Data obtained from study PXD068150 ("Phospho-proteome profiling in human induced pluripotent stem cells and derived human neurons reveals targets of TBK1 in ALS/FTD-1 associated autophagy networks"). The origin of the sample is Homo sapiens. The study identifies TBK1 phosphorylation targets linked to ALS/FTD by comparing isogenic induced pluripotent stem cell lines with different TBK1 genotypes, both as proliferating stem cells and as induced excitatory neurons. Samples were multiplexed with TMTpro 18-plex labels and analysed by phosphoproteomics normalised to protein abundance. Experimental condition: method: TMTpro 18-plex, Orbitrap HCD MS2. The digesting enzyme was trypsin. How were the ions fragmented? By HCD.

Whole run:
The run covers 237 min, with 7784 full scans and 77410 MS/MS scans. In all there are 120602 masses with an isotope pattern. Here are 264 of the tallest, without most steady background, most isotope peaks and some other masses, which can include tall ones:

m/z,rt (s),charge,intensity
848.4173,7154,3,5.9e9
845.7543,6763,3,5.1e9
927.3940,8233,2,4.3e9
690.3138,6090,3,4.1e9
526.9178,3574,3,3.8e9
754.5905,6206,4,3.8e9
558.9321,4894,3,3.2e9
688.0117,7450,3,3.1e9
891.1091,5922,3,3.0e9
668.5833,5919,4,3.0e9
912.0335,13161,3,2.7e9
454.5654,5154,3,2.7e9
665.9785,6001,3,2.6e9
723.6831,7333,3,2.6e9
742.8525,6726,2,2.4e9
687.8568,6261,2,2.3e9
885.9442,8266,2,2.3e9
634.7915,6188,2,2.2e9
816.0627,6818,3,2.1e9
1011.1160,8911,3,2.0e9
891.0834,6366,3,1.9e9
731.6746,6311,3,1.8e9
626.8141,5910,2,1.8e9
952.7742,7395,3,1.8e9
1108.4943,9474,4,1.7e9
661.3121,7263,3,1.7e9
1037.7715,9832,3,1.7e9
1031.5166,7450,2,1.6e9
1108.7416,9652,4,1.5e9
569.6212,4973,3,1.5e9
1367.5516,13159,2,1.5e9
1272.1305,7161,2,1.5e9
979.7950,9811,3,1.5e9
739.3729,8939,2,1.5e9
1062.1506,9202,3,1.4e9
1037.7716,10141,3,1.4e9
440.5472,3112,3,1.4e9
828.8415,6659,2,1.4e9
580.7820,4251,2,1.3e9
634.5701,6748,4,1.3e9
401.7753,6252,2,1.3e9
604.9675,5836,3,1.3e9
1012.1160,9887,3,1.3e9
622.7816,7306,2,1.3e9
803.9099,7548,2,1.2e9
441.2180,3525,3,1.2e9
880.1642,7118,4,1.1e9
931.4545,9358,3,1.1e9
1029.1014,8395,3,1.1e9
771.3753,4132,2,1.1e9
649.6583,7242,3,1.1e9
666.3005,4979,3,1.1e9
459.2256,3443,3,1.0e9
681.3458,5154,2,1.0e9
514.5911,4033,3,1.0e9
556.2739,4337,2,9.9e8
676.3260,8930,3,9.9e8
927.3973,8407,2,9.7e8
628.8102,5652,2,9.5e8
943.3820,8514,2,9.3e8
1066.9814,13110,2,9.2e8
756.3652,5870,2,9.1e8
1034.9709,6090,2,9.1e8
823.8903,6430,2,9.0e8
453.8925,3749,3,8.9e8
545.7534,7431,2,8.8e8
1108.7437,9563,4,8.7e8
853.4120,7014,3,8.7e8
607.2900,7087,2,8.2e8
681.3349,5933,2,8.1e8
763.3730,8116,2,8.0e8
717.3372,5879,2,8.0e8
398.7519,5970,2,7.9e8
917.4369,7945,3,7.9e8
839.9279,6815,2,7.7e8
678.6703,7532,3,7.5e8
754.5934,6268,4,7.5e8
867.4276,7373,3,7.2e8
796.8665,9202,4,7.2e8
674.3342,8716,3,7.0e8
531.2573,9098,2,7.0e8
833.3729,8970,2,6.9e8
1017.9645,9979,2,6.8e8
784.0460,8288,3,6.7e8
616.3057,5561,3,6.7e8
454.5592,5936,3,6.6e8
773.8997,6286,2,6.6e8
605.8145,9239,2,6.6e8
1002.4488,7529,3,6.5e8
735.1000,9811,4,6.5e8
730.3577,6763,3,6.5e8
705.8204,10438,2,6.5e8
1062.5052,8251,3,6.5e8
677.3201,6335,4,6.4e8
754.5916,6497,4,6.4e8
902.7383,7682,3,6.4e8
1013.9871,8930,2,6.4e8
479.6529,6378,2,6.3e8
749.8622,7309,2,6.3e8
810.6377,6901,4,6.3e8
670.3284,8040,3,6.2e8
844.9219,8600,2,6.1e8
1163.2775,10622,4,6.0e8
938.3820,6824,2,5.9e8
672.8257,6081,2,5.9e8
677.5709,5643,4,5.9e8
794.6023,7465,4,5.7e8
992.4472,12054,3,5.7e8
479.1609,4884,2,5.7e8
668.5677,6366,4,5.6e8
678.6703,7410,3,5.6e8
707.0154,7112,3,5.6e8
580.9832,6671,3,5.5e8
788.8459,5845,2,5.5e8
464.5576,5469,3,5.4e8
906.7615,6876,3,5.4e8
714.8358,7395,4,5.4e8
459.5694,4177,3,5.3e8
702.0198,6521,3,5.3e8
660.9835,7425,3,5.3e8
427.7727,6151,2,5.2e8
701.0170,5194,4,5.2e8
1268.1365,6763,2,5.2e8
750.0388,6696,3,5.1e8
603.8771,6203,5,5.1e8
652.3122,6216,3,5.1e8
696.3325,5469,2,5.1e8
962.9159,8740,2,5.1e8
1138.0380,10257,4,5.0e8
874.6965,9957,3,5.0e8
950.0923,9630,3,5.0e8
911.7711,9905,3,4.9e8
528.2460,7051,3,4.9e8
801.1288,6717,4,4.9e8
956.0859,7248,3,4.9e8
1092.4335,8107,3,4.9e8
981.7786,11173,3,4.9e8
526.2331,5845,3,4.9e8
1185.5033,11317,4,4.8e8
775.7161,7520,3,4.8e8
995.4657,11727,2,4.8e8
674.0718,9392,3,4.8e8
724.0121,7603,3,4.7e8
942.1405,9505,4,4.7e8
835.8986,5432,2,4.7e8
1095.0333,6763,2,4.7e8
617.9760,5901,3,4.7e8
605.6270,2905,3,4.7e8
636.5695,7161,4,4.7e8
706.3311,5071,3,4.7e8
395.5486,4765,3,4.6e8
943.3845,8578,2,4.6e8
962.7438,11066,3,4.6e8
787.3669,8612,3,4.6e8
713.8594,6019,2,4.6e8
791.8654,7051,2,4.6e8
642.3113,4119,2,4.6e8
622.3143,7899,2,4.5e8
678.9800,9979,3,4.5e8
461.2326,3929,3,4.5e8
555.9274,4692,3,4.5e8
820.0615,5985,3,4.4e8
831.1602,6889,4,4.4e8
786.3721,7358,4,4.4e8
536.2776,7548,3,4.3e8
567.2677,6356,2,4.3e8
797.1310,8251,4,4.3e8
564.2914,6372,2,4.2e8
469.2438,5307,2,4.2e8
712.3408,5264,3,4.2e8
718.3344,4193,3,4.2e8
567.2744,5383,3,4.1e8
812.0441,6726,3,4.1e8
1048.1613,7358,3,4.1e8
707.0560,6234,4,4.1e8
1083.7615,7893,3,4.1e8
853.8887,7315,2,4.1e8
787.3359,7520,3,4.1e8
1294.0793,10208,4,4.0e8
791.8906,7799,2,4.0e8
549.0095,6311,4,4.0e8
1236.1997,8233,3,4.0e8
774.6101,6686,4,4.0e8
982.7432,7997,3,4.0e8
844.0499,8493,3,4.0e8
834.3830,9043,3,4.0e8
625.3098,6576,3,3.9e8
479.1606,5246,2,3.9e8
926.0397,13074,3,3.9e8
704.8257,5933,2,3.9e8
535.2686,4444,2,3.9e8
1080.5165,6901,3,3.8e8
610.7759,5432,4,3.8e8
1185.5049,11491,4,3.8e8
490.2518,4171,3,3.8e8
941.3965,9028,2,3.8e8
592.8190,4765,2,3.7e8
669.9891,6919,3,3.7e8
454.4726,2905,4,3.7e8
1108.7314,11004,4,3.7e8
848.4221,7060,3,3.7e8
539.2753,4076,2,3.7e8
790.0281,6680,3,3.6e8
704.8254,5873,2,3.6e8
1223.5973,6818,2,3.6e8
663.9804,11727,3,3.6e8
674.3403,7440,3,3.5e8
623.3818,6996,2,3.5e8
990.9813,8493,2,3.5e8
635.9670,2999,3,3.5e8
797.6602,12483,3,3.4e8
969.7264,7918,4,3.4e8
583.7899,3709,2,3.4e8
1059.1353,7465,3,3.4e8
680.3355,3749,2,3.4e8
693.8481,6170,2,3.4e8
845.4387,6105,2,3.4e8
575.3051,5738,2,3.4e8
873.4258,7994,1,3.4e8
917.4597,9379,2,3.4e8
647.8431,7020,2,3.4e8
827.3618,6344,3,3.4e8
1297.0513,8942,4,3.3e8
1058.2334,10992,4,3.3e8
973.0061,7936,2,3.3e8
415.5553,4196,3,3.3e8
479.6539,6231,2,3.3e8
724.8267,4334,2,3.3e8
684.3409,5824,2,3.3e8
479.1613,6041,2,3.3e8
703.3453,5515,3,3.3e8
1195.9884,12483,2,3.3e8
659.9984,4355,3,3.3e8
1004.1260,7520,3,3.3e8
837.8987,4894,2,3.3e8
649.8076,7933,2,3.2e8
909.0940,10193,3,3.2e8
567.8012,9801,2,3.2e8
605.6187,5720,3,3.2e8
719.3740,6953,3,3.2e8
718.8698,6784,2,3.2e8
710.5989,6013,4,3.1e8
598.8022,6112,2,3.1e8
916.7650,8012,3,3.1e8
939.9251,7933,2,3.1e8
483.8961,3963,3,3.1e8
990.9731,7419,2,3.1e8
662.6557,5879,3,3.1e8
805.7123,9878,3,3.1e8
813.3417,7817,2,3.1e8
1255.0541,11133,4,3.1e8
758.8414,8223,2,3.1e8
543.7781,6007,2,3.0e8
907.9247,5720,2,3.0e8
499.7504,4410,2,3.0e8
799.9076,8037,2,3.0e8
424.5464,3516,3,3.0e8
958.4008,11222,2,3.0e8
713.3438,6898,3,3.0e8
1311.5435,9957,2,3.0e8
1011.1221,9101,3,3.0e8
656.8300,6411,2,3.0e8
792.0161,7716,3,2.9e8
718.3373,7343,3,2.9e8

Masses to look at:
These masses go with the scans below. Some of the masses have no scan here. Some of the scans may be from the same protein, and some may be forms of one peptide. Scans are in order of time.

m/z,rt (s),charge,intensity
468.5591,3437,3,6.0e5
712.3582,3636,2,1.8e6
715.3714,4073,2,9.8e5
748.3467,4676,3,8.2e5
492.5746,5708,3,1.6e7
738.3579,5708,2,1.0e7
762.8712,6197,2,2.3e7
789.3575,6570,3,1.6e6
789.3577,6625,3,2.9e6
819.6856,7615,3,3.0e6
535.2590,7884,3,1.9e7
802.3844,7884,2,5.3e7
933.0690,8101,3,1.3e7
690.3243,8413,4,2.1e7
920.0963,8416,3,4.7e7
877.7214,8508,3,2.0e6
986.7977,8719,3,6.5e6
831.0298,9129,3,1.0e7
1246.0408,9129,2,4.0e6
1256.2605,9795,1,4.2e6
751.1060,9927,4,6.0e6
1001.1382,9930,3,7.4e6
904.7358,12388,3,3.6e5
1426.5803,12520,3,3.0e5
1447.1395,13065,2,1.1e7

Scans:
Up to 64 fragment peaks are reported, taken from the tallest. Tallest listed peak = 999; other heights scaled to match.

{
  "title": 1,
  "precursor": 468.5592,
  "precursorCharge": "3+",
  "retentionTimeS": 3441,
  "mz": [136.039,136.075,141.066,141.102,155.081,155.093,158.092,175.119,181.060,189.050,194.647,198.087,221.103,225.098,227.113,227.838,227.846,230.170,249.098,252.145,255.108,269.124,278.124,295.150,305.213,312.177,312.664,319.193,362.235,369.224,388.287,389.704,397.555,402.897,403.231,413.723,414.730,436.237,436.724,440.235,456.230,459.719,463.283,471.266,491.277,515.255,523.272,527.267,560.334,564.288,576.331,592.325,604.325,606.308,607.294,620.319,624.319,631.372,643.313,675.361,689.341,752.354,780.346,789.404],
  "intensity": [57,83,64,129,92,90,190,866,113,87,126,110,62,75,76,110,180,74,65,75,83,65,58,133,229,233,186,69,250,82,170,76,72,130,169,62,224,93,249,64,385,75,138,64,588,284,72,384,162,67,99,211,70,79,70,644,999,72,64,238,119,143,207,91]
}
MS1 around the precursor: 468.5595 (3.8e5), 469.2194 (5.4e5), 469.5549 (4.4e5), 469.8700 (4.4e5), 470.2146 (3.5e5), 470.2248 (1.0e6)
Ions assigned: y1-NH3 (158.092), y1 (175.119), internal SH (225.098), y2-NH3 (295.150), whole tag (305.213), y2 (312.177), y6++ (312.664), b1 (362.235), y4 (456.230), a2 (463.283), b2 (491.277), y5 (527.267), a3 (592.325), y6-H2O (606.308), y6-NH3 (607.294), b3 (620.319), y6 (624.319), a4 (752.354), b4 (780.346)
ID: (+304.21)-GEEC(+57.02)PAGSHR
Assignment confidence: very strong, 99%
Alternative assignments: nothing close
Source protein: Tumor necrosis factor receptor superfamily member 10C (TNFRSF10C, O14798)

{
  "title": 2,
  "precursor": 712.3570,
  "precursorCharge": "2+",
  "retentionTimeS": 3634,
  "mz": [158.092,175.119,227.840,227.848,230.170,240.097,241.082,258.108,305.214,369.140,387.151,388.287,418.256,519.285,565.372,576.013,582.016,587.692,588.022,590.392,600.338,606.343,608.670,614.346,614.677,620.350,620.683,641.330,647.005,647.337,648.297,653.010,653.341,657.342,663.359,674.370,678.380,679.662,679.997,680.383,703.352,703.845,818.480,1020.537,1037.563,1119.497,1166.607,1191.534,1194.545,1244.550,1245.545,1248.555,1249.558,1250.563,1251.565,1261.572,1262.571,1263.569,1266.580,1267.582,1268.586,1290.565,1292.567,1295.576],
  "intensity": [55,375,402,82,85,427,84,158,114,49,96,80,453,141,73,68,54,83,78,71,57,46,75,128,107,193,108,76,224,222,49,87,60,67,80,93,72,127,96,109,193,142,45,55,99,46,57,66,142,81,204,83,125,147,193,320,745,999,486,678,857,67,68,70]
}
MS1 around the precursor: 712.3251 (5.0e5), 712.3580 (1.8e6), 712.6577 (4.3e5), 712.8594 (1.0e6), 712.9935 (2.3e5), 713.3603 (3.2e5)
Ions assigned: y1-NH3 (158.092), y1 (175.119), b2-H2O (240.097), b2-NH3 (241.082), b2 (258.108), whole tag (305.214), b3-H2O (369.140), b3 (387.151), y4++ (418.256), y6++ (519.285), y2-NH3 (590.392), precursor-H2O++ (703.352), precursor-NH3++ (703.845), y4-NH3 (818.480), y6-NH3 (1020.537), y6 (1037.563), y7 (1166.607)
ID: (+42.01)-SQESDNNK(+304.21)R
Assignment confidence: very strong, 99%
Alternative assignments: nothing close
Source protein: Grainyhead-like protein 2 homolog (GRHL2, Q6ISB3)

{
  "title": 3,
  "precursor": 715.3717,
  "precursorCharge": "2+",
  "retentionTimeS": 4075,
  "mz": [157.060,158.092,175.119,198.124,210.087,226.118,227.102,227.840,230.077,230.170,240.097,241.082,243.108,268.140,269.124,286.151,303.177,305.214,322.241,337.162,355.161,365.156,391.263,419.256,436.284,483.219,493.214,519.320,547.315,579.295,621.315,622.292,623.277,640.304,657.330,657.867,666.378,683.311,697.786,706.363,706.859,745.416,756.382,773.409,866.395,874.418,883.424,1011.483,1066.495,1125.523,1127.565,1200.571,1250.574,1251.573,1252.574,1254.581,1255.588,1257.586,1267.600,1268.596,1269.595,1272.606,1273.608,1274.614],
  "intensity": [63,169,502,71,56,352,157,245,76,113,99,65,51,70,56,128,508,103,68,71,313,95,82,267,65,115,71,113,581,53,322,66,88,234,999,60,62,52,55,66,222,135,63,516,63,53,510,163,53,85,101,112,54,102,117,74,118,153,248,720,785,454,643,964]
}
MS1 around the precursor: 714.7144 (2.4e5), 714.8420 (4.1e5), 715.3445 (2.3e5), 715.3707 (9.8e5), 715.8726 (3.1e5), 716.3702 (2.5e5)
Ions assigned: y1-NH3 (158.092), y1 (175.119), y2-NH3 (286.151), y2 (303.177), whole tag (305.214), internal QPE (355.161), a1 (391.263), b1 (419.256), internal PQEQ (483.219), a2 (519.320), b2 (547.315), y5-NH3 (640.304), y5 (657.330), precursor-H2O++ (706.363), precursor-NH3++ (706.859), a4 (745.416), b4-NH3 (756.382), b4 (773.409), y7-NH3 (866.395), y7 (883.424), y8 (1011.483), b7 (1127.565)
ID: (+304.21)-NQPEPQEQR
Assignment confidence: very strong, 99%
Alternative assignments: nothing close
Source protein: PHD finger protein 1 (PHF1, O43189)

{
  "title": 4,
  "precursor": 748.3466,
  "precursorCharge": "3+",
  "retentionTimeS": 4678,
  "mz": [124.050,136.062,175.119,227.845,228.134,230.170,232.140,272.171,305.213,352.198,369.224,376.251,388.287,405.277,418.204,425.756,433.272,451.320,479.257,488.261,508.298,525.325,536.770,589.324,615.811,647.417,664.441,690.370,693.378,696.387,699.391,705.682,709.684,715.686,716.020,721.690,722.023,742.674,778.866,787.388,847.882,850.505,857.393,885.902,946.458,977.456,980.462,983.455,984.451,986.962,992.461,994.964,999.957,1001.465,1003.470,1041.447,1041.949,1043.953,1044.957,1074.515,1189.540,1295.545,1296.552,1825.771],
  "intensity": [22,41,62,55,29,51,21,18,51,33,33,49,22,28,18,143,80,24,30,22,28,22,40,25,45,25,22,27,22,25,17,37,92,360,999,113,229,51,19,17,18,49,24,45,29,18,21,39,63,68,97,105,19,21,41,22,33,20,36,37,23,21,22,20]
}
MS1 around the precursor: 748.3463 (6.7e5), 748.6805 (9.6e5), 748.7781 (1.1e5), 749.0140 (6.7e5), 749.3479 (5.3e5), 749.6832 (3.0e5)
Ions assigned: whole tag (305.213), a1 (405.277), y5++ (425.756), b1 (433.272), y1 (451.320), b3-H3PO4 (589.324), y3-NH3 (647.417), y3 (664.441), precursor-H3PO4+++ (715.686), precursor-NH3+++ (742.674), y11++ (778.866), y5 (850.505), b9-H3PO4 (1295.545), b9-H3PO4 iso1 (1296.552)
ID: (+304.21)-QSS(+79.97)SEQC(+57.02)SDGEGRK(+304.21)
Assignment confidence: weak, 50%
Alternative assignments: (+304.21)-QS(+79.97)SSEQC(+57.02)SDGEGRK(+304.21) (very weak, 35%)
Localization is not certain.
Source protein: Isoform 2 of TBC1 domain family member 4 (TBC1D4, O60343-2), if the peptide is right

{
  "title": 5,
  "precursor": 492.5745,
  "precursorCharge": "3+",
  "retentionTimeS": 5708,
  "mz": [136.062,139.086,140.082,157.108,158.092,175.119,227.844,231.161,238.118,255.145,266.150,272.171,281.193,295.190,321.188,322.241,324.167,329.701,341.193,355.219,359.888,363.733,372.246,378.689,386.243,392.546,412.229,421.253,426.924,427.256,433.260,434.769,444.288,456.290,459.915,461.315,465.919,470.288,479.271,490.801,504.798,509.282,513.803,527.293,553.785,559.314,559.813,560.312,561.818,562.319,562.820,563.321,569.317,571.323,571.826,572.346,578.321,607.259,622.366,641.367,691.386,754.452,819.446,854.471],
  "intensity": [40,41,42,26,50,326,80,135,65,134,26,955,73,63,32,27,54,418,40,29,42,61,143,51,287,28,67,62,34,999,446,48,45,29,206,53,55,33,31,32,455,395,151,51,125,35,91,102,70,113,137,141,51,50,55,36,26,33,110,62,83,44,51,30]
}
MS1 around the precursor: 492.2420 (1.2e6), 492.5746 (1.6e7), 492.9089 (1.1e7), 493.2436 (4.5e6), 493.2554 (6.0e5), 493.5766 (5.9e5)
Ions assigned: y1-H2O (157.108), y1-NH3 (158.092), y1 (175.119), b1++ (231.161), y2-NH3 (255.145), y2 (272.171), b2++ (295.190), b3-H3PO4++ (329.701), y3-H3PO4 (341.193), b3++ (378.689), b4-H3PO4++ (386.243), y4-H3PO4 (412.229), b5-H3PO4++ (434.769), precursor-H3PO4+++ (459.915), b1 (461.315), b6-H3PO4++ (470.288), y5-H3PO4 (509.282), b7-H3PO4++ (553.785), b2-NH3 (572.346), y5 (607.259), y6-H3PO4 (622.366)
ID: (+304.21)-RQS(+79.97)LPAS(+79.97)PR
Assignment confidence: very strong, 99%
Alternative assignments: nothing close
Source protein: MAP7 domain-containing protein 1 (MAP7D1, Q3KQU3)

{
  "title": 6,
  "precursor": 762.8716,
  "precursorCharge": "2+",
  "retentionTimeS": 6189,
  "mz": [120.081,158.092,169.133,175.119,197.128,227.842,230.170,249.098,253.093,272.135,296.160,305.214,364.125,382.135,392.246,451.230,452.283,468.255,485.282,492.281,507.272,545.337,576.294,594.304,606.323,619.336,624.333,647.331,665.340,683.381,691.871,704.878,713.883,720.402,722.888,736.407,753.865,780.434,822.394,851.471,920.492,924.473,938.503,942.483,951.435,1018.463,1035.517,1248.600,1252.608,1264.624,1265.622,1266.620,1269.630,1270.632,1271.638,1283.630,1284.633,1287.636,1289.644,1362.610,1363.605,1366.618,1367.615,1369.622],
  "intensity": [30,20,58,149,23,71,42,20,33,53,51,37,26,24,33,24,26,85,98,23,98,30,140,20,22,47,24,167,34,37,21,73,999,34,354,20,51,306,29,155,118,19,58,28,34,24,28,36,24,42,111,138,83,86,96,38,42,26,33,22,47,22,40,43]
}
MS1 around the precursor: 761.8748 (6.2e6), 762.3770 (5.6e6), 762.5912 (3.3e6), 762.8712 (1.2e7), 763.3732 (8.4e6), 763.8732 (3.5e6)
Ions assigned: y1-NH3 (158.092), internal PV-CO (169.133), y1 (175.119), internal PV (197.128), y2-NH3 (272.135), internal PPT (296.160), whole tag (305.214), b1 (392.246), y4-NH3 (468.255), y4 (485.282), internal PPTPV (492.281), b2 (507.272), b3-H3PO4 (576.294), internal PPTPVN (606.323), b4-H3PO4 (647.331), y6 (683.381), precursor-H3PO4++ (713.883), precursor-H2O++ (753.865), y7 (780.434), y8 (851.471), y9-H3PO4 (920.492), b7-H3PO4 (942.483), y9 (1018.463), y10-H3PO4 (1035.517)
ID: (+304.21)-SDS(+79.97)APPTPVNR
Assignment confidence: very strong, 99%
Alternative assignments: nothing close
Source protein: Ral GTPase-activating protein subunit beta (RALGAPB, Q86X10)

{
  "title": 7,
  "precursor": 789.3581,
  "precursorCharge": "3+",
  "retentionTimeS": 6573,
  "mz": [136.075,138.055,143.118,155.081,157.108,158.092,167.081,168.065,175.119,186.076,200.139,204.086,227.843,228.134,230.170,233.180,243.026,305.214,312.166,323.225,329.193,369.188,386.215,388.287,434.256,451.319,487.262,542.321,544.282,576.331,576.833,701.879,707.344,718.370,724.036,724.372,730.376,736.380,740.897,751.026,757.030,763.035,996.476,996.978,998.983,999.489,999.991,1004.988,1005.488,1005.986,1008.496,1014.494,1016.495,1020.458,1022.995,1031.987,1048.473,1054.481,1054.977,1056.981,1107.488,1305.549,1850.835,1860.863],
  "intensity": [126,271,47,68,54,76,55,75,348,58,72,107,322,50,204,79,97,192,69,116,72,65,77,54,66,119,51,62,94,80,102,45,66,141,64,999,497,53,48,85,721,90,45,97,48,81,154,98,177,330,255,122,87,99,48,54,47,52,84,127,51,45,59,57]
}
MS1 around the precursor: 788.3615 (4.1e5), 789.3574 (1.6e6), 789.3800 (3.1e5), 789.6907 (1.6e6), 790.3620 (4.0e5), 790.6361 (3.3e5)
Ions assigned: immonium Y (136.075), y1-H2O (157.108), y1-NH3 (158.092), y1 (175.119), whole tag (305.214), y3-NH3 (312.166), y3 (329.193), y4-NH3 (369.188), y4 (386.215), b1 (434.256), y5 (487.262), y6 (544.282), b5-H3PO4++ (576.331), b5-H3PO4++ iso1 (576.833), y7 (707.344)
ID: (+304.21)-EK(+304.21)SES(+79.97)GGS(+79.97)EYGTGPGR
Assignment confidence: weak, 60%
Alternative assignments: (+304.21)-EK(+304.21)S(+79.97)ESGGS(+79.97)EYGTGPGR (very weak, 25%)
Localization is not certain.
Source protein: Chromodomain-helicase-DNA-binding protein 3 (CHD3, Q12873)

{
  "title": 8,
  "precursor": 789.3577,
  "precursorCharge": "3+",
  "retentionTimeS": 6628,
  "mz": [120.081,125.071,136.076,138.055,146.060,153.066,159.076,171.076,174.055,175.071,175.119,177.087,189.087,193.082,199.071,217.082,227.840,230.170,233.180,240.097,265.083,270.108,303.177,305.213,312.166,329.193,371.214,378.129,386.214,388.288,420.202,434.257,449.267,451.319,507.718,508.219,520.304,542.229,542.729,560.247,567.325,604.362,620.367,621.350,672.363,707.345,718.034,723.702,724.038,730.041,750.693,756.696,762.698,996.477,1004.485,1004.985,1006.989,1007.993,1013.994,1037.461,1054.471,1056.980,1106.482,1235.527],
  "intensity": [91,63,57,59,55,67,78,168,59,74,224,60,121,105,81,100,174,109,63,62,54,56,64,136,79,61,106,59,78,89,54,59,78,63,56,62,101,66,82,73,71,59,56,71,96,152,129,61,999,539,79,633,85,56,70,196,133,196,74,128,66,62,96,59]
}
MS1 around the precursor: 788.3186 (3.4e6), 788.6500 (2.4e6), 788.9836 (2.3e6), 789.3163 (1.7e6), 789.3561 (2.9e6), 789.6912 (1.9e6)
Ions assigned: immonium Y (136.076), y1 (175.119), whole tag (305.213), y3-NH3 (312.166), y3 (329.193), y4 (386.214), b1 (434.257), y7 (707.345), precursor-H3PO4+++ (756.696), y11 (1037.461), y12-H3PO4 (1106.482), y13-H3PO4 (1235.527)
ID: (+304.21)-EK(+304.21)S(+79.97)ES(+79.97)GGSEYGTGPGR
Assignment confidence: strong, 95%
Alternative assignments: nothing close
Source protein: Chromodomain-helicase-DNA-binding protein 3 (CHD3, Q12873)

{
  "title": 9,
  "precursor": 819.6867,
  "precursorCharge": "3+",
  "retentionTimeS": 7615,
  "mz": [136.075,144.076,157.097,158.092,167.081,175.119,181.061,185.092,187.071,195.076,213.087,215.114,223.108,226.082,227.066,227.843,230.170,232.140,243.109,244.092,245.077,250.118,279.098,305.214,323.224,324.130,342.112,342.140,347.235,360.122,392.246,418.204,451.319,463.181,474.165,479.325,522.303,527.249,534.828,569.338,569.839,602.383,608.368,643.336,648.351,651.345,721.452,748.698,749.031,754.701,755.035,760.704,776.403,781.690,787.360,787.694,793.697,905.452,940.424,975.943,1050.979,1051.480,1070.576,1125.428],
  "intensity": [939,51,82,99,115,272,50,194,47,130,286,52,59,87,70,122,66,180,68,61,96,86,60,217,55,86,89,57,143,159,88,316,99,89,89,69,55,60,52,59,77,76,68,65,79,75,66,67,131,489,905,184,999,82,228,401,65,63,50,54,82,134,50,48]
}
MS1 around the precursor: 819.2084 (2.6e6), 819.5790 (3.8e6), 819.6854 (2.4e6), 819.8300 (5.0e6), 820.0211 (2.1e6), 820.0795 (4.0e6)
Ions assigned: y1-NH3 (158.092), y1 (175.119), y2-NH3 (215.114), y2 (232.140), whole tag (305.214), b1 (392.246), y4 (418.204), b7-H3PO4++ (534.828), b3 (602.383)
ID: (+304.21)-SPLLRQS(+79.97)SSEQC(+57.02)S(+79.97)DGEGR
Assignment confidence: weak, 40%
Alternative assignments: (+304.21)-SPLLRQS(+79.97)S(+79.97)SEQC(+57.02)SDGEGR (very weak, 15%); (+304.21)-SPLLRQS(+79.97)SS(+79.97)EQC(+57.02)SDGEGR (very weak, 15%); (+304.21)-SPLLRQSSS(+79.97)EQC(+57.02)S(+79.97)DGEGR (very weak, 5%)
Localization is not certain.
Source protein: Isoform 2 of TBC1 domain family member 4 (TBC1D4, O60343-2), if the peptide is right

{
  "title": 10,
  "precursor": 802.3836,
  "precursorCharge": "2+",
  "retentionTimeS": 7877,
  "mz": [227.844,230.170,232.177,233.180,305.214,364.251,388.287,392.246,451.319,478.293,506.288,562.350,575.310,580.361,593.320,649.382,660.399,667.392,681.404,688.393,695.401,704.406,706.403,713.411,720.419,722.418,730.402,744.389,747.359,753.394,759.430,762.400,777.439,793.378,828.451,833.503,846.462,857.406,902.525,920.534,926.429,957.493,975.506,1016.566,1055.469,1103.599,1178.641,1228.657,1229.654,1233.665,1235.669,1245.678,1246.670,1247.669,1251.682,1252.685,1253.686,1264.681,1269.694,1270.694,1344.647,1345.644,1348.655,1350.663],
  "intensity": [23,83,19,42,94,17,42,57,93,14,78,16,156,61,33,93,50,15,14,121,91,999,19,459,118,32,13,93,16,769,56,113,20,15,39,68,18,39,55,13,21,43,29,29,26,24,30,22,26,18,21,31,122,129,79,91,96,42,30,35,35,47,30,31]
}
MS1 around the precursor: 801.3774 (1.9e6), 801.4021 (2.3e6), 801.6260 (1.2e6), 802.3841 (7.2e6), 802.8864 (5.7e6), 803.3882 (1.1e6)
Ions assigned: whole tag (305.214), a1 (364.251), b1 (392.246), y1 (451.319), a2 (478.293), b2 (506.288), y2-H2O (562.350), b3-H3PO4 (575.310), y2 (580.361), y3-H3PO4 (649.382), b4-H3PO4 (688.393), y4-H3PO4 (720.419), y3 (747.359), precursor-H3PO4++ (753.394), b5-H3PO4 (759.430), precursor-H2O++ (793.378), y5-H3PO4 (833.503), b5 (857.406), b6-H3PO4 (926.429), b7-H3PO4 (1055.469)
ID: (+304.21)-SNS(+79.97)LAS(+79.97)EK(+304.21)
Assignment confidence: very strong, 98%
Alternative assignments: nothing close
Source protein: Isoform 2 of TBC1 domain family member 4 (TBC1D4, O60343-2) (or a close relative)

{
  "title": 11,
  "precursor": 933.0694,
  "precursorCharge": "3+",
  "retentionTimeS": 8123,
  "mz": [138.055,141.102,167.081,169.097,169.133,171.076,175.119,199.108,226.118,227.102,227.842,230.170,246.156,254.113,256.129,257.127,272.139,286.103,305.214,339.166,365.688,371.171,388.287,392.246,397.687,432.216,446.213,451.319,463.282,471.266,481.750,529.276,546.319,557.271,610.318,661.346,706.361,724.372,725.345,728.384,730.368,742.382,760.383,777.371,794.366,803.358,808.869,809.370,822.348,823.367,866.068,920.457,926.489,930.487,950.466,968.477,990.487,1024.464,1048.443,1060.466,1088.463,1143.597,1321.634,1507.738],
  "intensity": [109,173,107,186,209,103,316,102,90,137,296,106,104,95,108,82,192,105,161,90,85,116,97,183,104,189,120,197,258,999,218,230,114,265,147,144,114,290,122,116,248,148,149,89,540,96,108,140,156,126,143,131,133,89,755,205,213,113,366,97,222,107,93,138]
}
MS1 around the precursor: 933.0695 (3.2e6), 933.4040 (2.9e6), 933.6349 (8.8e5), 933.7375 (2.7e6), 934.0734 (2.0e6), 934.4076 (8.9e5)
Ions assigned: no ion series assigned
ID: unknown

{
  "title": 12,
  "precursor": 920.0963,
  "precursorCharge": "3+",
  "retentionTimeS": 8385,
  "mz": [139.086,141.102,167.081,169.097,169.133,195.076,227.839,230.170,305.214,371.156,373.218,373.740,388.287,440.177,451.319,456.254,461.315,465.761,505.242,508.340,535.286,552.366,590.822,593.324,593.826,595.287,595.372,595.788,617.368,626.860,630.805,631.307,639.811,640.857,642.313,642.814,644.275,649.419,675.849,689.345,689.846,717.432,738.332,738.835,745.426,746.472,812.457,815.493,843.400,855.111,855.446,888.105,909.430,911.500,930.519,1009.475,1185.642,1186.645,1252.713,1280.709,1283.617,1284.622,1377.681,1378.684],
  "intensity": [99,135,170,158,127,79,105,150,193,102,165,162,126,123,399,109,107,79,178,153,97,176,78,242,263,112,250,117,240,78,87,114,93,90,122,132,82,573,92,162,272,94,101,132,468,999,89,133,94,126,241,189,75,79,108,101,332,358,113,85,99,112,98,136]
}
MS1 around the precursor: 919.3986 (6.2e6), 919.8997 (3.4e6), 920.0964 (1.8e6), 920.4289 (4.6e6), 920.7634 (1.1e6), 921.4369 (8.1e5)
Ions assigned: internal PA-CO (141.102), internal PA (169.097), whole tag (305.214), internal PASD (371.156), b4-H3PO4++ (373.218), y4++ (373.740), y1 (451.319), b1 (461.315), y6-H3PO4++ (465.761), b6-H3PO4++ (505.242), y2 (552.366), y9-H3PO4++ (593.324), y9-H3PO4++ iso1 (593.826), b3-H3PO4 (617.368), b9-H3PO4++ (639.811), y9++ (642.313), y9++ iso1 (642.814), b8-H2O++ (644.275), y3 (649.419), b10-H3PO4++ (689.345), b10-H3PO4++ iso1 (689.846), b10++ (738.332), b10++ iso1 (738.835), b4-H3PO4 (745.426), y4 (746.472), y5-H3PO4 (815.493), b4 (843.400), y6-H3PO4 (930.519), b6-H3PO4 (1009.475), y9-H3PO4 (1185.642), y9-H3PO4 iso1 (1186.645), y9 (1283.617), y9 iso1 (1284.622), b10-H3PO4 (1377.681), b10-H3PO4 iso1 (1378.684)
ID: (+304.21)-RSS(+79.97)QPS(+79.97)PTAVPASDS(+79.97)PPTK(+304.21)
Assignment confidence: weak, 55%
Alternative assignments: (+304.21)-RS(+79.97)SQPS(+79.97)PTAVPASDS(+79.97)PPTK(+304.21) (weak, 40%)
Localization is not certain.
Source protein: MAP7 domain-containing protein 1 (MAP7D1, Q3KQU3)

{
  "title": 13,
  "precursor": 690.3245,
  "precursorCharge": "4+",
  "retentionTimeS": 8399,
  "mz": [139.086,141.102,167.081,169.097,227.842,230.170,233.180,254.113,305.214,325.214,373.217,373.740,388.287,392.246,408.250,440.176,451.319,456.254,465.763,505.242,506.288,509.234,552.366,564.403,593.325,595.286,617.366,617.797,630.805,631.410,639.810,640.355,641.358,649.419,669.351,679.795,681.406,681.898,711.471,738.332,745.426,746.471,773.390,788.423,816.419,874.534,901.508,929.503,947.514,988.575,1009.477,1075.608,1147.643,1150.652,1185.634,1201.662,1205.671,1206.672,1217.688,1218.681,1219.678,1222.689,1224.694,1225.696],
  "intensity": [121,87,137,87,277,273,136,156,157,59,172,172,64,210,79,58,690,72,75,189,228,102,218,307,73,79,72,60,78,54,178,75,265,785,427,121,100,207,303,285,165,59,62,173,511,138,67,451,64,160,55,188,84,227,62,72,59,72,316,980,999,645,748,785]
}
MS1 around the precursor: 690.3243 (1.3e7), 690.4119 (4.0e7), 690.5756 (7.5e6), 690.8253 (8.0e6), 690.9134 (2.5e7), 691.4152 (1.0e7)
Ions assigned: whole tag (305.214), y3++ (325.214), b4-H3PO4++ (373.217), y4++ (373.740), y5-H3PO4++ (408.250), y1 (451.319), y6-H3PO4++ (465.763), b6-H3PO4++ (505.242), y2 (552.366), y9-H3PO4++ (593.325), b3-H3PO4 (617.366), y3-H2O (631.410), b9-H3PO4++ (639.810), y3 (649.419), b9-H2O++ (679.795), b10++ (738.332), b4-H3PO4 (745.426), y4 (746.471), b12-H3PO4++ (773.390), b6-H3PO4 (1009.477), y9-H3PO4 (1185.634)
ID: (+304.21)-RSS(+79.97)QPS(+79.97)PTAVPASDS(+79.97)PPTK(+304.21)
Assignment confidence: weak, 60%
Alternative assignments: (+304.21)-RS(+79.97)SQPS(+79.97)PTAVPASDS(+79.97)PPTK(+304.21) (very weak, 35%)
Localization is not certain.
Source protein: MAP7 domain-containing protein 1 (MAP7D1, Q3KQU3)

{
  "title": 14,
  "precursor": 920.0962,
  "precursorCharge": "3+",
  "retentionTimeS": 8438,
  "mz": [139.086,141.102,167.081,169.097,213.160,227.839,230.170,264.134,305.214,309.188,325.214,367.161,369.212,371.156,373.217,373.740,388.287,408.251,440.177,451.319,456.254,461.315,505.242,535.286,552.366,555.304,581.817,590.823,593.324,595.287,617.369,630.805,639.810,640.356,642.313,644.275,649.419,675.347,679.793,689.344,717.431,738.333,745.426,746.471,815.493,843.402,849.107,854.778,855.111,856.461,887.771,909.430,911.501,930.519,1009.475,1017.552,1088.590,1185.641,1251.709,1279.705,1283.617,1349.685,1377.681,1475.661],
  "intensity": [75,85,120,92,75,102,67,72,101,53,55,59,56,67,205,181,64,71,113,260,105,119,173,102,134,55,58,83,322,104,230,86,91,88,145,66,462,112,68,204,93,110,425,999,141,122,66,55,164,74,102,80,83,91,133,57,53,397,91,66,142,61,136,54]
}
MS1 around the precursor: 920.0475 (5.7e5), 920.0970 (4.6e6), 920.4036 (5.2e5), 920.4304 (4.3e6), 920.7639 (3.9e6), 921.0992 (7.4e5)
Ions assigned: internal PA-CO (141.102), internal PA (169.097), whole tag (305.214), b3-H3PO4++ (309.188), y3++ (325.214), internal PTAV (369.212), internal PASD (371.156), b4-H3PO4++ (373.217), y4++ (373.740), y5-H3PO4++ (408.251), y1 (451.319), b1 (461.315), b6-H3PO4++ (505.242), y2 (552.366), y9-H3PO4++ (593.324), b3-H3PO4 (617.369), b9-H3PO4++ (639.810), y9++ (642.313), b8-H2O++ (644.275), y3 (649.419), b9-H2O++ (679.793), b10-H3PO4++ (689.344), b10++ (738.333), b4-H3PO4 (745.426), y4 (746.471), y5-H3PO4 (815.493), b4 (843.402), y6-H3PO4 (930.519), b6-H3PO4 (1009.475), y7-H3PO4 (1017.552), y8-H3PO4 (1088.590), y9-H3PO4 (1185.641), y9 (1283.617), b10-H3PO4 (1377.681), b10 (1475.661)
ID: (+304.21)-RSS(+79.97)QPS(+79.97)PTAVPASDS(+79.97)PPTK(+304.21)
Assignment confidence: weak, 55%
Alternative assignments: (+304.21)-RS(+79.97)SQPS(+79.97)PTAVPASDS(+79.97)PPTK(+304.21) (weak, 40%)
Localization is not certain.
Source protein: MAP7 domain-containing protein 1 (MAP7D1, Q3KQU3)

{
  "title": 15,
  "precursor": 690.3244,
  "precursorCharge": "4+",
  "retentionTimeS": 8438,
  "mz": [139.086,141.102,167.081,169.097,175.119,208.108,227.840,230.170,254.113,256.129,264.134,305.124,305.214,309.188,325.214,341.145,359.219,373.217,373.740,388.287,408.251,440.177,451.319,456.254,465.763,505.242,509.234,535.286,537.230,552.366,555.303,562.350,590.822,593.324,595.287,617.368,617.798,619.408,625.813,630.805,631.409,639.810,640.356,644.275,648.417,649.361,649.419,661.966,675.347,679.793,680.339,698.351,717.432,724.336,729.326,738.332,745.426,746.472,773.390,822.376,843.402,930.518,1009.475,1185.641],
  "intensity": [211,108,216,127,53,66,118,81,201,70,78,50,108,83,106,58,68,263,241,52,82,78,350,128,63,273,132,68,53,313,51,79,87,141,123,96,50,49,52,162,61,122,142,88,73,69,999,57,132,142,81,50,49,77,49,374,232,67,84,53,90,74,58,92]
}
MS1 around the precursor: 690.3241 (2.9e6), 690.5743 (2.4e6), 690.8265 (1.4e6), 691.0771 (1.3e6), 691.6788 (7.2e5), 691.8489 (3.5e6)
Ions assigned: internal PA-CO (141.102), internal PA (169.097), internal PAS (256.129), whole tag (305.214), b3-H3PO4++ (309.188), y3++ (325.214), b4-H3PO4++ (373.217), y4++ (373.740), y5-H3PO4++ (408.251), y1 (451.319), y6-H3PO4++ (465.763), b6-H3PO4++ (505.242), y2 (552.366), y9-H3PO4++ (593.324), b3-H3PO4 (617.368), y3-H2O (631.409), b9-H3PO4++ (639.810), b8-H2O++ (644.275), y3 (649.419), b9-H2O++ (679.793), b10-H2O++ (729.326), b10++ (738.332), b4-H3PO4 (745.426), y4 (746.472), b12-H3PO4++ (773.390), b12++ (822.376), b4 (843.402), y6-H3PO4 (930.518), b6-H3PO4 (1009.475), y9-H3PO4 (1185.641)
ID: (+304.21)-RSS(+79.97)QPS(+79.97)PTAVPASDS(+79.97)PPTK(+304.21)
Assignment confidence: weak, 55%
Alternative assignments: (+304.21)-RS(+79.97)SQPS(+79.97)PTAVPASDS(+79.97)PPTK(+304.21) (weak, 40%)
Localization is not certain.
Source protein: MAP7 domain-containing protein 1 (MAP7D1, Q3KQU3)

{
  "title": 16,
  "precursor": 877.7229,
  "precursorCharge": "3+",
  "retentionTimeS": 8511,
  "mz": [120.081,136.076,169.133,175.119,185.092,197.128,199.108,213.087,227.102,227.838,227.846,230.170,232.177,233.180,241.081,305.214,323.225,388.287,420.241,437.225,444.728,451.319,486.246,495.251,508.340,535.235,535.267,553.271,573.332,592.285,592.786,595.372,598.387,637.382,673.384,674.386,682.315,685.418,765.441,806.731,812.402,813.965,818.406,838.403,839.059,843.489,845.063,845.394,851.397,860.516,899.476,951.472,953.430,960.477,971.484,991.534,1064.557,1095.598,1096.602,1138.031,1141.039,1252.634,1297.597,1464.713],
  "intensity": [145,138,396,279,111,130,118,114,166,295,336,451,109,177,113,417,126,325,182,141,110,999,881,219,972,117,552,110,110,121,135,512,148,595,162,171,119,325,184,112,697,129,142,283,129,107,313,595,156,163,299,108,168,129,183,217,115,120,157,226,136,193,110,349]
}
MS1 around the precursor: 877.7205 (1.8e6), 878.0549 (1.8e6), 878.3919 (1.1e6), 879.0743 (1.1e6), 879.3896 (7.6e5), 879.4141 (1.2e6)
Ions assigned: immonium F (120.081), immonium Y (136.076), whole tag (305.214), b1 (420.241), b5-H3PO4++ (444.728), y1 (451.319), b6-H3PO4++ (535.235), b2 (535.267), y2 (598.387), y3 (685.418), precursor-H3PO4+++ (845.063), precursor-H3PO4+++ iso1 (845.394), y6 (1064.557), y8 (1252.634), y10 (1464.713)
ID: (+304.21)-DDQRS(+79.97)T(+79.97)PDSTYSESFK(+304.21)
Assignment confidence: very strong, 98%
Alternative assignments: nothing close
Source protein: Grainyhead-like protein 2 homolog (GRHL2, Q6ISB3)

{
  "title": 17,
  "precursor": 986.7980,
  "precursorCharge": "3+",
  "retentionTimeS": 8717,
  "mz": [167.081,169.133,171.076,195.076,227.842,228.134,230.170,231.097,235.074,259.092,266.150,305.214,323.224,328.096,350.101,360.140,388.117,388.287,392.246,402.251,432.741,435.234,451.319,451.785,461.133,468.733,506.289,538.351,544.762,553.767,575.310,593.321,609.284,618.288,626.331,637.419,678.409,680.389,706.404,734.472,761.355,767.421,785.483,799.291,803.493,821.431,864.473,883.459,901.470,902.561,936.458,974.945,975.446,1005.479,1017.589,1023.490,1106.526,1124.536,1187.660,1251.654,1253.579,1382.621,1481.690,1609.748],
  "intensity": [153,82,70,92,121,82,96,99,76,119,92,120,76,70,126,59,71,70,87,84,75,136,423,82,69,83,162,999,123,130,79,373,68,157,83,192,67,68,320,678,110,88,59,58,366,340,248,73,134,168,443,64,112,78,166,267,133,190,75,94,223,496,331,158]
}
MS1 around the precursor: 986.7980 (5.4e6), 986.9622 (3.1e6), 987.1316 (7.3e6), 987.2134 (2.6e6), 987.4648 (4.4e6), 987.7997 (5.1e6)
Ions assigned: internal VQ (228.134), internal TE (231.097), internal SM(+15.99) (235.074), internal EE (259.092), whole tag (305.214), internal SM(+15.99)D (350.101), internal TEE (360.140), b1 (392.246), y5-H3PO4++ (402.251), y1 (451.319), y6-H3PO4++ (451.785), b2 (506.289), y2 (538.351), b3-H2O (575.310), b3 (593.321), y9-H3PO4++ (626.331), y3 (637.419), a4 (678.409), b4 (706.404), y4 (734.472), y5-H3PO4 (803.493), b5 (821.431), y5-H2O (883.459), y5 (901.470), y6-H3PO4 (902.561), b6 (936.458), b7-H2O (1005.479), y7-H3PO4 (1017.589), b7 (1023.490), b8-H2O (1106.526), b8 (1124.536), y9-H3PO4 (1251.654), b9 (1253.579), b10 (1382.621), b11 (1481.690), b12 (1609.748)
ID: (+304.21)-SNSLDDSTEEVQSM(+15.99)DVS(+79.97)PVSK(+304.21)
Assignment confidence: very strong, 99%
Alternative assignments: nothing close
Source protein: MAP7 domain-containing protein 2 (MAP7D2, Q96T17)

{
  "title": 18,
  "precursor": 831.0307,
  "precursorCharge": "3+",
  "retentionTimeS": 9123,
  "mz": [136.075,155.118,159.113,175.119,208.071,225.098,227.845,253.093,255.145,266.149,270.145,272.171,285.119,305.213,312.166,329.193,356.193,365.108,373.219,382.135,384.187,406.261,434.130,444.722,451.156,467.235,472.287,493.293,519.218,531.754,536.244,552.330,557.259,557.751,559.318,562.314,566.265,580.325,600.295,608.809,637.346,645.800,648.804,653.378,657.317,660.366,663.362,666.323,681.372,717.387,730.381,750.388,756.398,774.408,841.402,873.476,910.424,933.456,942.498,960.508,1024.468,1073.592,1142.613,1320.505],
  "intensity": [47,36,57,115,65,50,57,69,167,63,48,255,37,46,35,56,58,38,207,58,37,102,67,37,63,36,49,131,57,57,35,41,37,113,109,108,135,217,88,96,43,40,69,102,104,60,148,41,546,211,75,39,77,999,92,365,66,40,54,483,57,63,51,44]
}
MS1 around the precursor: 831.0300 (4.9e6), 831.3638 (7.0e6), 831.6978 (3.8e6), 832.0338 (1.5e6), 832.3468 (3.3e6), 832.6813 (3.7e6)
Ions assigned: y1 (175.119), y2-NH3 (255.145), y2 (272.171), whole tag (305.213), y3-NH3 (356.193), y3 (373.219), b1 (406.261), y4 (472.287), b2 (493.293), a3 (552.330), y5 (559.318), b3-H2O (562.314), b3 (580.325), a4 (653.378), y6 (660.366), b4-H2O (663.362), b4 (681.372), y7 (717.387), y8-H2O (756.398), y8 (774.408), b5 (841.402), y9 (873.476), b6-H3PO4 (910.424), y10-H2O (942.498), y10 (960.508), b7-H3PO4 (1024.468), y11 (1073.592), y12-H3PO4 (1142.613), b9-H3PO4 (1320.505)
ID: (+304.21)-TSSTC(+57.02)S(+79.97)NES(+79.97)LSVGGTSVTPR
Assignment confidence: very strong, 99%
Alternative assignments: nothing close
Source protein: Isoform 2 of TBC1 domain family member 4 (TBC1D4, O60343-2) (or a close relative)

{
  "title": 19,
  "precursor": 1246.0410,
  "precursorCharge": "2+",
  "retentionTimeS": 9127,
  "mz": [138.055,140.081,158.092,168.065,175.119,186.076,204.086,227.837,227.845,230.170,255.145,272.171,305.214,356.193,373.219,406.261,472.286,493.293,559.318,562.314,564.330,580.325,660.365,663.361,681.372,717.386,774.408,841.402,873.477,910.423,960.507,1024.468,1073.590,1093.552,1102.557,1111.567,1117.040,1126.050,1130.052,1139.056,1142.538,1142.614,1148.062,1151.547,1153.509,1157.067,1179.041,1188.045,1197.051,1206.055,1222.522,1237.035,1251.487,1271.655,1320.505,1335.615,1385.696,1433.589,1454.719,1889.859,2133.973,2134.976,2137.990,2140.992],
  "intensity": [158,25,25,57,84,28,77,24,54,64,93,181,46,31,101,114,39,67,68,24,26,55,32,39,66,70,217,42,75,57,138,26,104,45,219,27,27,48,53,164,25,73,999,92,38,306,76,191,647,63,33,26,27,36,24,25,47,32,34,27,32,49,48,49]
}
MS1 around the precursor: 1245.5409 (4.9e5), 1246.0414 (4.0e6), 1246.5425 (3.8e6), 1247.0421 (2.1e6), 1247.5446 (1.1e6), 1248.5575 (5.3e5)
Same neutral mass as scan 18, in a different charge state and at about the same time. Shared peaks include scan 18's y4, y5, y6, y7, y8, y9, y10 and y11.
Ions assigned: y1-NH3 (158.092), y1 (175.119), y2-NH3 (255.145), y2 (272.171), whole tag (305.214), y3-NH3 (356.193), y3 (373.219), b1 (406.261), y4 (472.286), b2 (493.293), y5 (559.318), b3-H2O (562.314), b3 (580.325), y6 (660.365), b4-H2O (663.361), b4 (681.372), y7 (717.386), y8 (774.408), b5 (841.402), y9 (873.477), b6-H3PO4 (910.423), y10 (960.507), b7-H3PO4 (1024.468), y11 (1073.590), y12-H3PO4 (1142.614), b8-H3PO4 (1153.509), precursor-H3PO4++ (1197.051), precursor-H2O++ (1237.035), b8 (1251.487), y13-H3PO4 (1271.655), b9-H3PO4 (1320.505), y14-H3PO4 (1385.696), b10-H3PO4 (1433.589)
ID: (+304.21)-TSSTC(+57.02)S(+79.97)NES(+79.97)LSVGGTSVTPR
Assignment confidence: very strong, 99%
Alternative assignments: nothing close
Source protein: Isoform 2 of TBC1 domain family member 4 (TBC1D4, O60343-2) (or a close relative)

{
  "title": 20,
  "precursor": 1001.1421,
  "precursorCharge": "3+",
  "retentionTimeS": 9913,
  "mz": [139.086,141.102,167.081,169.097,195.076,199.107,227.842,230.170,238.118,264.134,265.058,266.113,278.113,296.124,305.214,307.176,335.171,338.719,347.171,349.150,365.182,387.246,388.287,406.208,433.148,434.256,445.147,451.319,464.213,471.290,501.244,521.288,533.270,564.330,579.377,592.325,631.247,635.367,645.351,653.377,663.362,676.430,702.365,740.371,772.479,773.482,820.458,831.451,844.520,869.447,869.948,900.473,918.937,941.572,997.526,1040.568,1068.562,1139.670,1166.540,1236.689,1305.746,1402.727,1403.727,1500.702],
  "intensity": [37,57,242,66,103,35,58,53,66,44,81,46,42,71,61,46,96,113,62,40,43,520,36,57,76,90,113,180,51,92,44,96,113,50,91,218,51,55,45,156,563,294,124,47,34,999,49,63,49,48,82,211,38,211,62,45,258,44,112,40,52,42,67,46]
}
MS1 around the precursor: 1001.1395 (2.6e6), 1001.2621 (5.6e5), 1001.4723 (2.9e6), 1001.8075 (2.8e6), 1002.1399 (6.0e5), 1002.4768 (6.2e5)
Ions assigned: internal AP-CO (141.102), internal AP (169.097), internal PT (199.107), internal S(+79.97)P (265.058), whole tag (305.214), y3++ (338.719), y4++ (387.246), internal PAS(+79.97)P (433.148), b1 (434.256), y1 (451.319), y6++ (471.290), b2 (521.288), a3 (564.330), y2 (579.377), b3 (592.325), internal PAPS(+79.97)PT (631.247), a4 (635.367), b4-H2O (645.351), y10-H3PO4++ (653.377), b4 (663.362), y3 (676.430), y10++ (702.365), y4 (773.482), b6 (831.451), y5 (844.520), y14-H3PO4++ (869.447), y14-H3PO4++ iso1 (869.948), b7-H3PO4 (900.473), y6 (941.572), b8-H3PO4 (997.526), b9-H3PO4 (1068.562), y8 (1139.670), b9 (1166.540), y10-H3PO4 (1305.746), y10 (1403.727), b13-H3PO4 (1500.702)
ID: (+304.21)-ESAAPAS(+79.97)PAPS(+79.97)PAPS(+79.97)PTPAPPQK(+304.21)
Assignment confidence: strong, 95%
Alternative assignments: nothing close
Source protein: MAP7 domain-containing protein 1 (MAP7D1, Q3KQU3)

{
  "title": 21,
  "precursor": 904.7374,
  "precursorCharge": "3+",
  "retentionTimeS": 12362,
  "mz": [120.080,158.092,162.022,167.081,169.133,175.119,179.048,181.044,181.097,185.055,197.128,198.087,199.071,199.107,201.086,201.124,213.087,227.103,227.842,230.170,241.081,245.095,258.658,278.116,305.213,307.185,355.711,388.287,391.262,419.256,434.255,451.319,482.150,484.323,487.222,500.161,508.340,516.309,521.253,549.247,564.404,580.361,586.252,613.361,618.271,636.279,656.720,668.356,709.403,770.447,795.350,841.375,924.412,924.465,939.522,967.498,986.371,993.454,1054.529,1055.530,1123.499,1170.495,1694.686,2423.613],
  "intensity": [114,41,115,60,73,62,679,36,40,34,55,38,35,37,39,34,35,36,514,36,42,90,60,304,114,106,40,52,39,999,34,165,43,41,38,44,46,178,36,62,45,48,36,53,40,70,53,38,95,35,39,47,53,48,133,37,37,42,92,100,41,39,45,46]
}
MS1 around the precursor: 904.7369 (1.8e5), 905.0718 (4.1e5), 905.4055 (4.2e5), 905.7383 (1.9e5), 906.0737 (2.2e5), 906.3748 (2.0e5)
Ions assigned: y1 (179.048), y2 (278.116), whole tag (305.213), a1 (391.262), b1 (419.256), internal PM(+15.99)LE (487.222), b2 (516.309), internal PPPPC(+57.02) (549.247), b3 (613.361), internal PPPPC(+57.02)S (636.279), b6 (967.498), b7 (1054.529), b7 iso1 (1055.530)
ID: (+304.21)-NPPPPC(+57.02)SPM(+15.99)LEAS(+79.97)DDEALLVC(+57.02)
Assignment confidence: moderate, 80%
Alternative assignments: nothing close
Source protein: Low-density lipoprotein receptor-related protein 3 (LRP3, O75074), if the peptide is right

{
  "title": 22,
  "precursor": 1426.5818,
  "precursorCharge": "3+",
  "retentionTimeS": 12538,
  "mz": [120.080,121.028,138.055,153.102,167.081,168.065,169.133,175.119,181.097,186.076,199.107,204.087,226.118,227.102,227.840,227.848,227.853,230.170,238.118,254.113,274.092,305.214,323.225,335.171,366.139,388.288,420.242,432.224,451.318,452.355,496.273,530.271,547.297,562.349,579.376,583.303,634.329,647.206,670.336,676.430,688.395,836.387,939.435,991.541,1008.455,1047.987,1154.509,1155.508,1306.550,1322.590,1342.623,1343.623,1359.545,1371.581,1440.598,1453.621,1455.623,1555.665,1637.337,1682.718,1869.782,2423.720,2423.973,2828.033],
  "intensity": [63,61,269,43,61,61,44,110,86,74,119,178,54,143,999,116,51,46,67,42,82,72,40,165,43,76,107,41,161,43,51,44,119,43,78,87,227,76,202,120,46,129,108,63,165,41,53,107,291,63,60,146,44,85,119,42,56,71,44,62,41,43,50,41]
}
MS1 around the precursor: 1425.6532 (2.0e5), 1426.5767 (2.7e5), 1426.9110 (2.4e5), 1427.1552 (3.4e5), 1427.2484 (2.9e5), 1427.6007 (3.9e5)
Ions assigned: immonium F (120.080), y1 (175.119), whole tag (305.214), b1 (420.242), y4-NH3 (530.271), y4 (547.297), b2 (583.303), y5 (634.329), b3 (670.336), y7 (836.387), b6 (939.435), b7-H3PO4 (1008.455), y20++ (1154.509), y11 (1306.550), b11-H3PO4 (1440.598), y12 (1453.621), y14 (1682.718)
ID: (+304.21)-DYSPGDS(+79.97)PPGT(+79.97)PPAS(+79.97)PPSSAWQTFPEEDSDSPQFR
Assignment confidence: strong, 85%
Alternative assignments: nothing close
Source protein: Isoform 2 of TBC1 domain family member 4 (TBC1D4, O60343-2) (or a close relative)

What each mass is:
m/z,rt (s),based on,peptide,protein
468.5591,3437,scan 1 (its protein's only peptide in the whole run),(+304.21)-GEEC(+57.02)PAGSHR,TNFRSF10C (rests on one peptide)
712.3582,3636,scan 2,(+42.01)-SQESDNNK(+304.21)R,GRHL2
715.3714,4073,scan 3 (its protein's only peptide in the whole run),(+304.21)-NQPEPQEQR,PHF1 (rests on one peptide)
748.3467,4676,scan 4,(+304.21)-QSS(+79.97)SEQC(+57.02)SDGEGRK(+304.21) (only a guess),"TBC1D4, if the peptide is right"
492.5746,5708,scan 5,(+304.21)-RQS(+79.97)LPAS(+79.97)PR,MAP7D1
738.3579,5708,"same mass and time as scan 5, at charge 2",(+304.21)-RQS(+79.97)LPAS(+79.97)PR,MAP7D1
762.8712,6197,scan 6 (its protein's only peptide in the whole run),(+304.21)-SDS(+79.97)APPTPVNR,RALGAPB (rests on one peptide)
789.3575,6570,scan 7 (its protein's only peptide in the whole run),(+304.21)-EK(+304.21)SES(+79.97)GGS(+79.97)EYGTGPGR (site uncertain),CHD3 (rests on one peptide)
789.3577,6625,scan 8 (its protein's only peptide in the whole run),(+304.21)-EK(+304.21)S(+79.97)ES(+79.97)GGSEYGTGPGR,CHD3 (rests on one peptide)
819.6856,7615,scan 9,(+304.21)-SPLLRQS(+79.97)SSEQC(+57.02)S(+79.97)DGEGR (only a guess),"TBC1D4, if the peptide is right"
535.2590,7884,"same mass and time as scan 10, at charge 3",(+304.21)-SNS(+79.97)LAS(+79.97)EK(+304.21),TBC1D4 (or a close relative)
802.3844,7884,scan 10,(+304.21)-SNS(+79.97)LAS(+79.97)EK(+304.21),TBC1D4 (or a close relative)
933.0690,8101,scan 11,unknown,-
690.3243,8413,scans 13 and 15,(+304.21)-RSS(+79.97)QPS(+79.97)PTAVPASDS(+79.97)PPTK(+304.21) (site uncertain),MAP7D1
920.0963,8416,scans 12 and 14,(+304.21)-RSS(+79.97)QPS(+79.97)PTAVPASDS(+79.97)PPTK(+304.21) (site uncertain),MAP7D1
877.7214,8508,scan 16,(+304.21)-DDQRS(+79.97)T(+79.97)PDSTYSESFK(+304.21),GRHL2
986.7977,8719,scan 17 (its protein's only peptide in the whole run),(+304.21)-SNSLDDSTEEVQSM(+15.99)DVS(+79.97)PVSK(+304.21),MAP7D2 (rests on one peptide)
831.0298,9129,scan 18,(+304.21)-TSSTC(+57.02)S(+79.97)NES(+79.97)LSVGGTSVTPR,TBC1D4 (or a close relative)
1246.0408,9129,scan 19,(+304.21)-TSSTC(+57.02)S(+79.97)NES(+79.97)LSVGGTSVTPR,TBC1D4 (or a close relative)
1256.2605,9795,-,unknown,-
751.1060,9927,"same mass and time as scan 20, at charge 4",(+304.21)-ESAAPAS(+79.97)PAPS(+79.97)PAPS(+79.97)PTPAPPQK(+304.21),MAP7D1
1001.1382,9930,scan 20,(+304.21)-ESAAPAS(+79.97)PAPS(+79.97)PAPS(+79.97)PTPAPPQK(+304.21),MAP7D1
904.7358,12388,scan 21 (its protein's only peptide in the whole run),(+304.21)-NPPPPC(+57.02)SPM(+15.99)LEAS(+79.97)DDEALLVC(+57.02) (uncertain),"LRP3, if the peptide is right (rests on one peptide)"
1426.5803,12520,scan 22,(+304.21)-DYSPGDS(+79.97)PPGT(+79.97)PPAS(+79.97)PPSSAWQTFPEEDSDSPQFR,TBC1D4 (or a close relative)
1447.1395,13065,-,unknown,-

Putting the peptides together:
- Scans 2 and 16: 2 peptides of Grainyhead-like protein 2 homolog (GRHL2, Q6ISB3). These scans cover residues 2-10 and 206-221 of its 625 residues.
- Scans 5, 12, 13, 14, 15 and 20: 3 peptides of MAP7 domain-containing protein 1 (MAP7D1, Q3KQU3). These scans cover residues 111-129, 440-448 and 538-560 of its 841 residues.
- Scans 10, 18, 19 and 22: 3 peptides of Isoform 2 of TBC1 domain family member 4 (TBC1D4, O60343-2). These scans cover residues 595-637 and 686-705 of its 1235 residues. Each could also come from a close relative. Scans 4 and 9 may belong here too.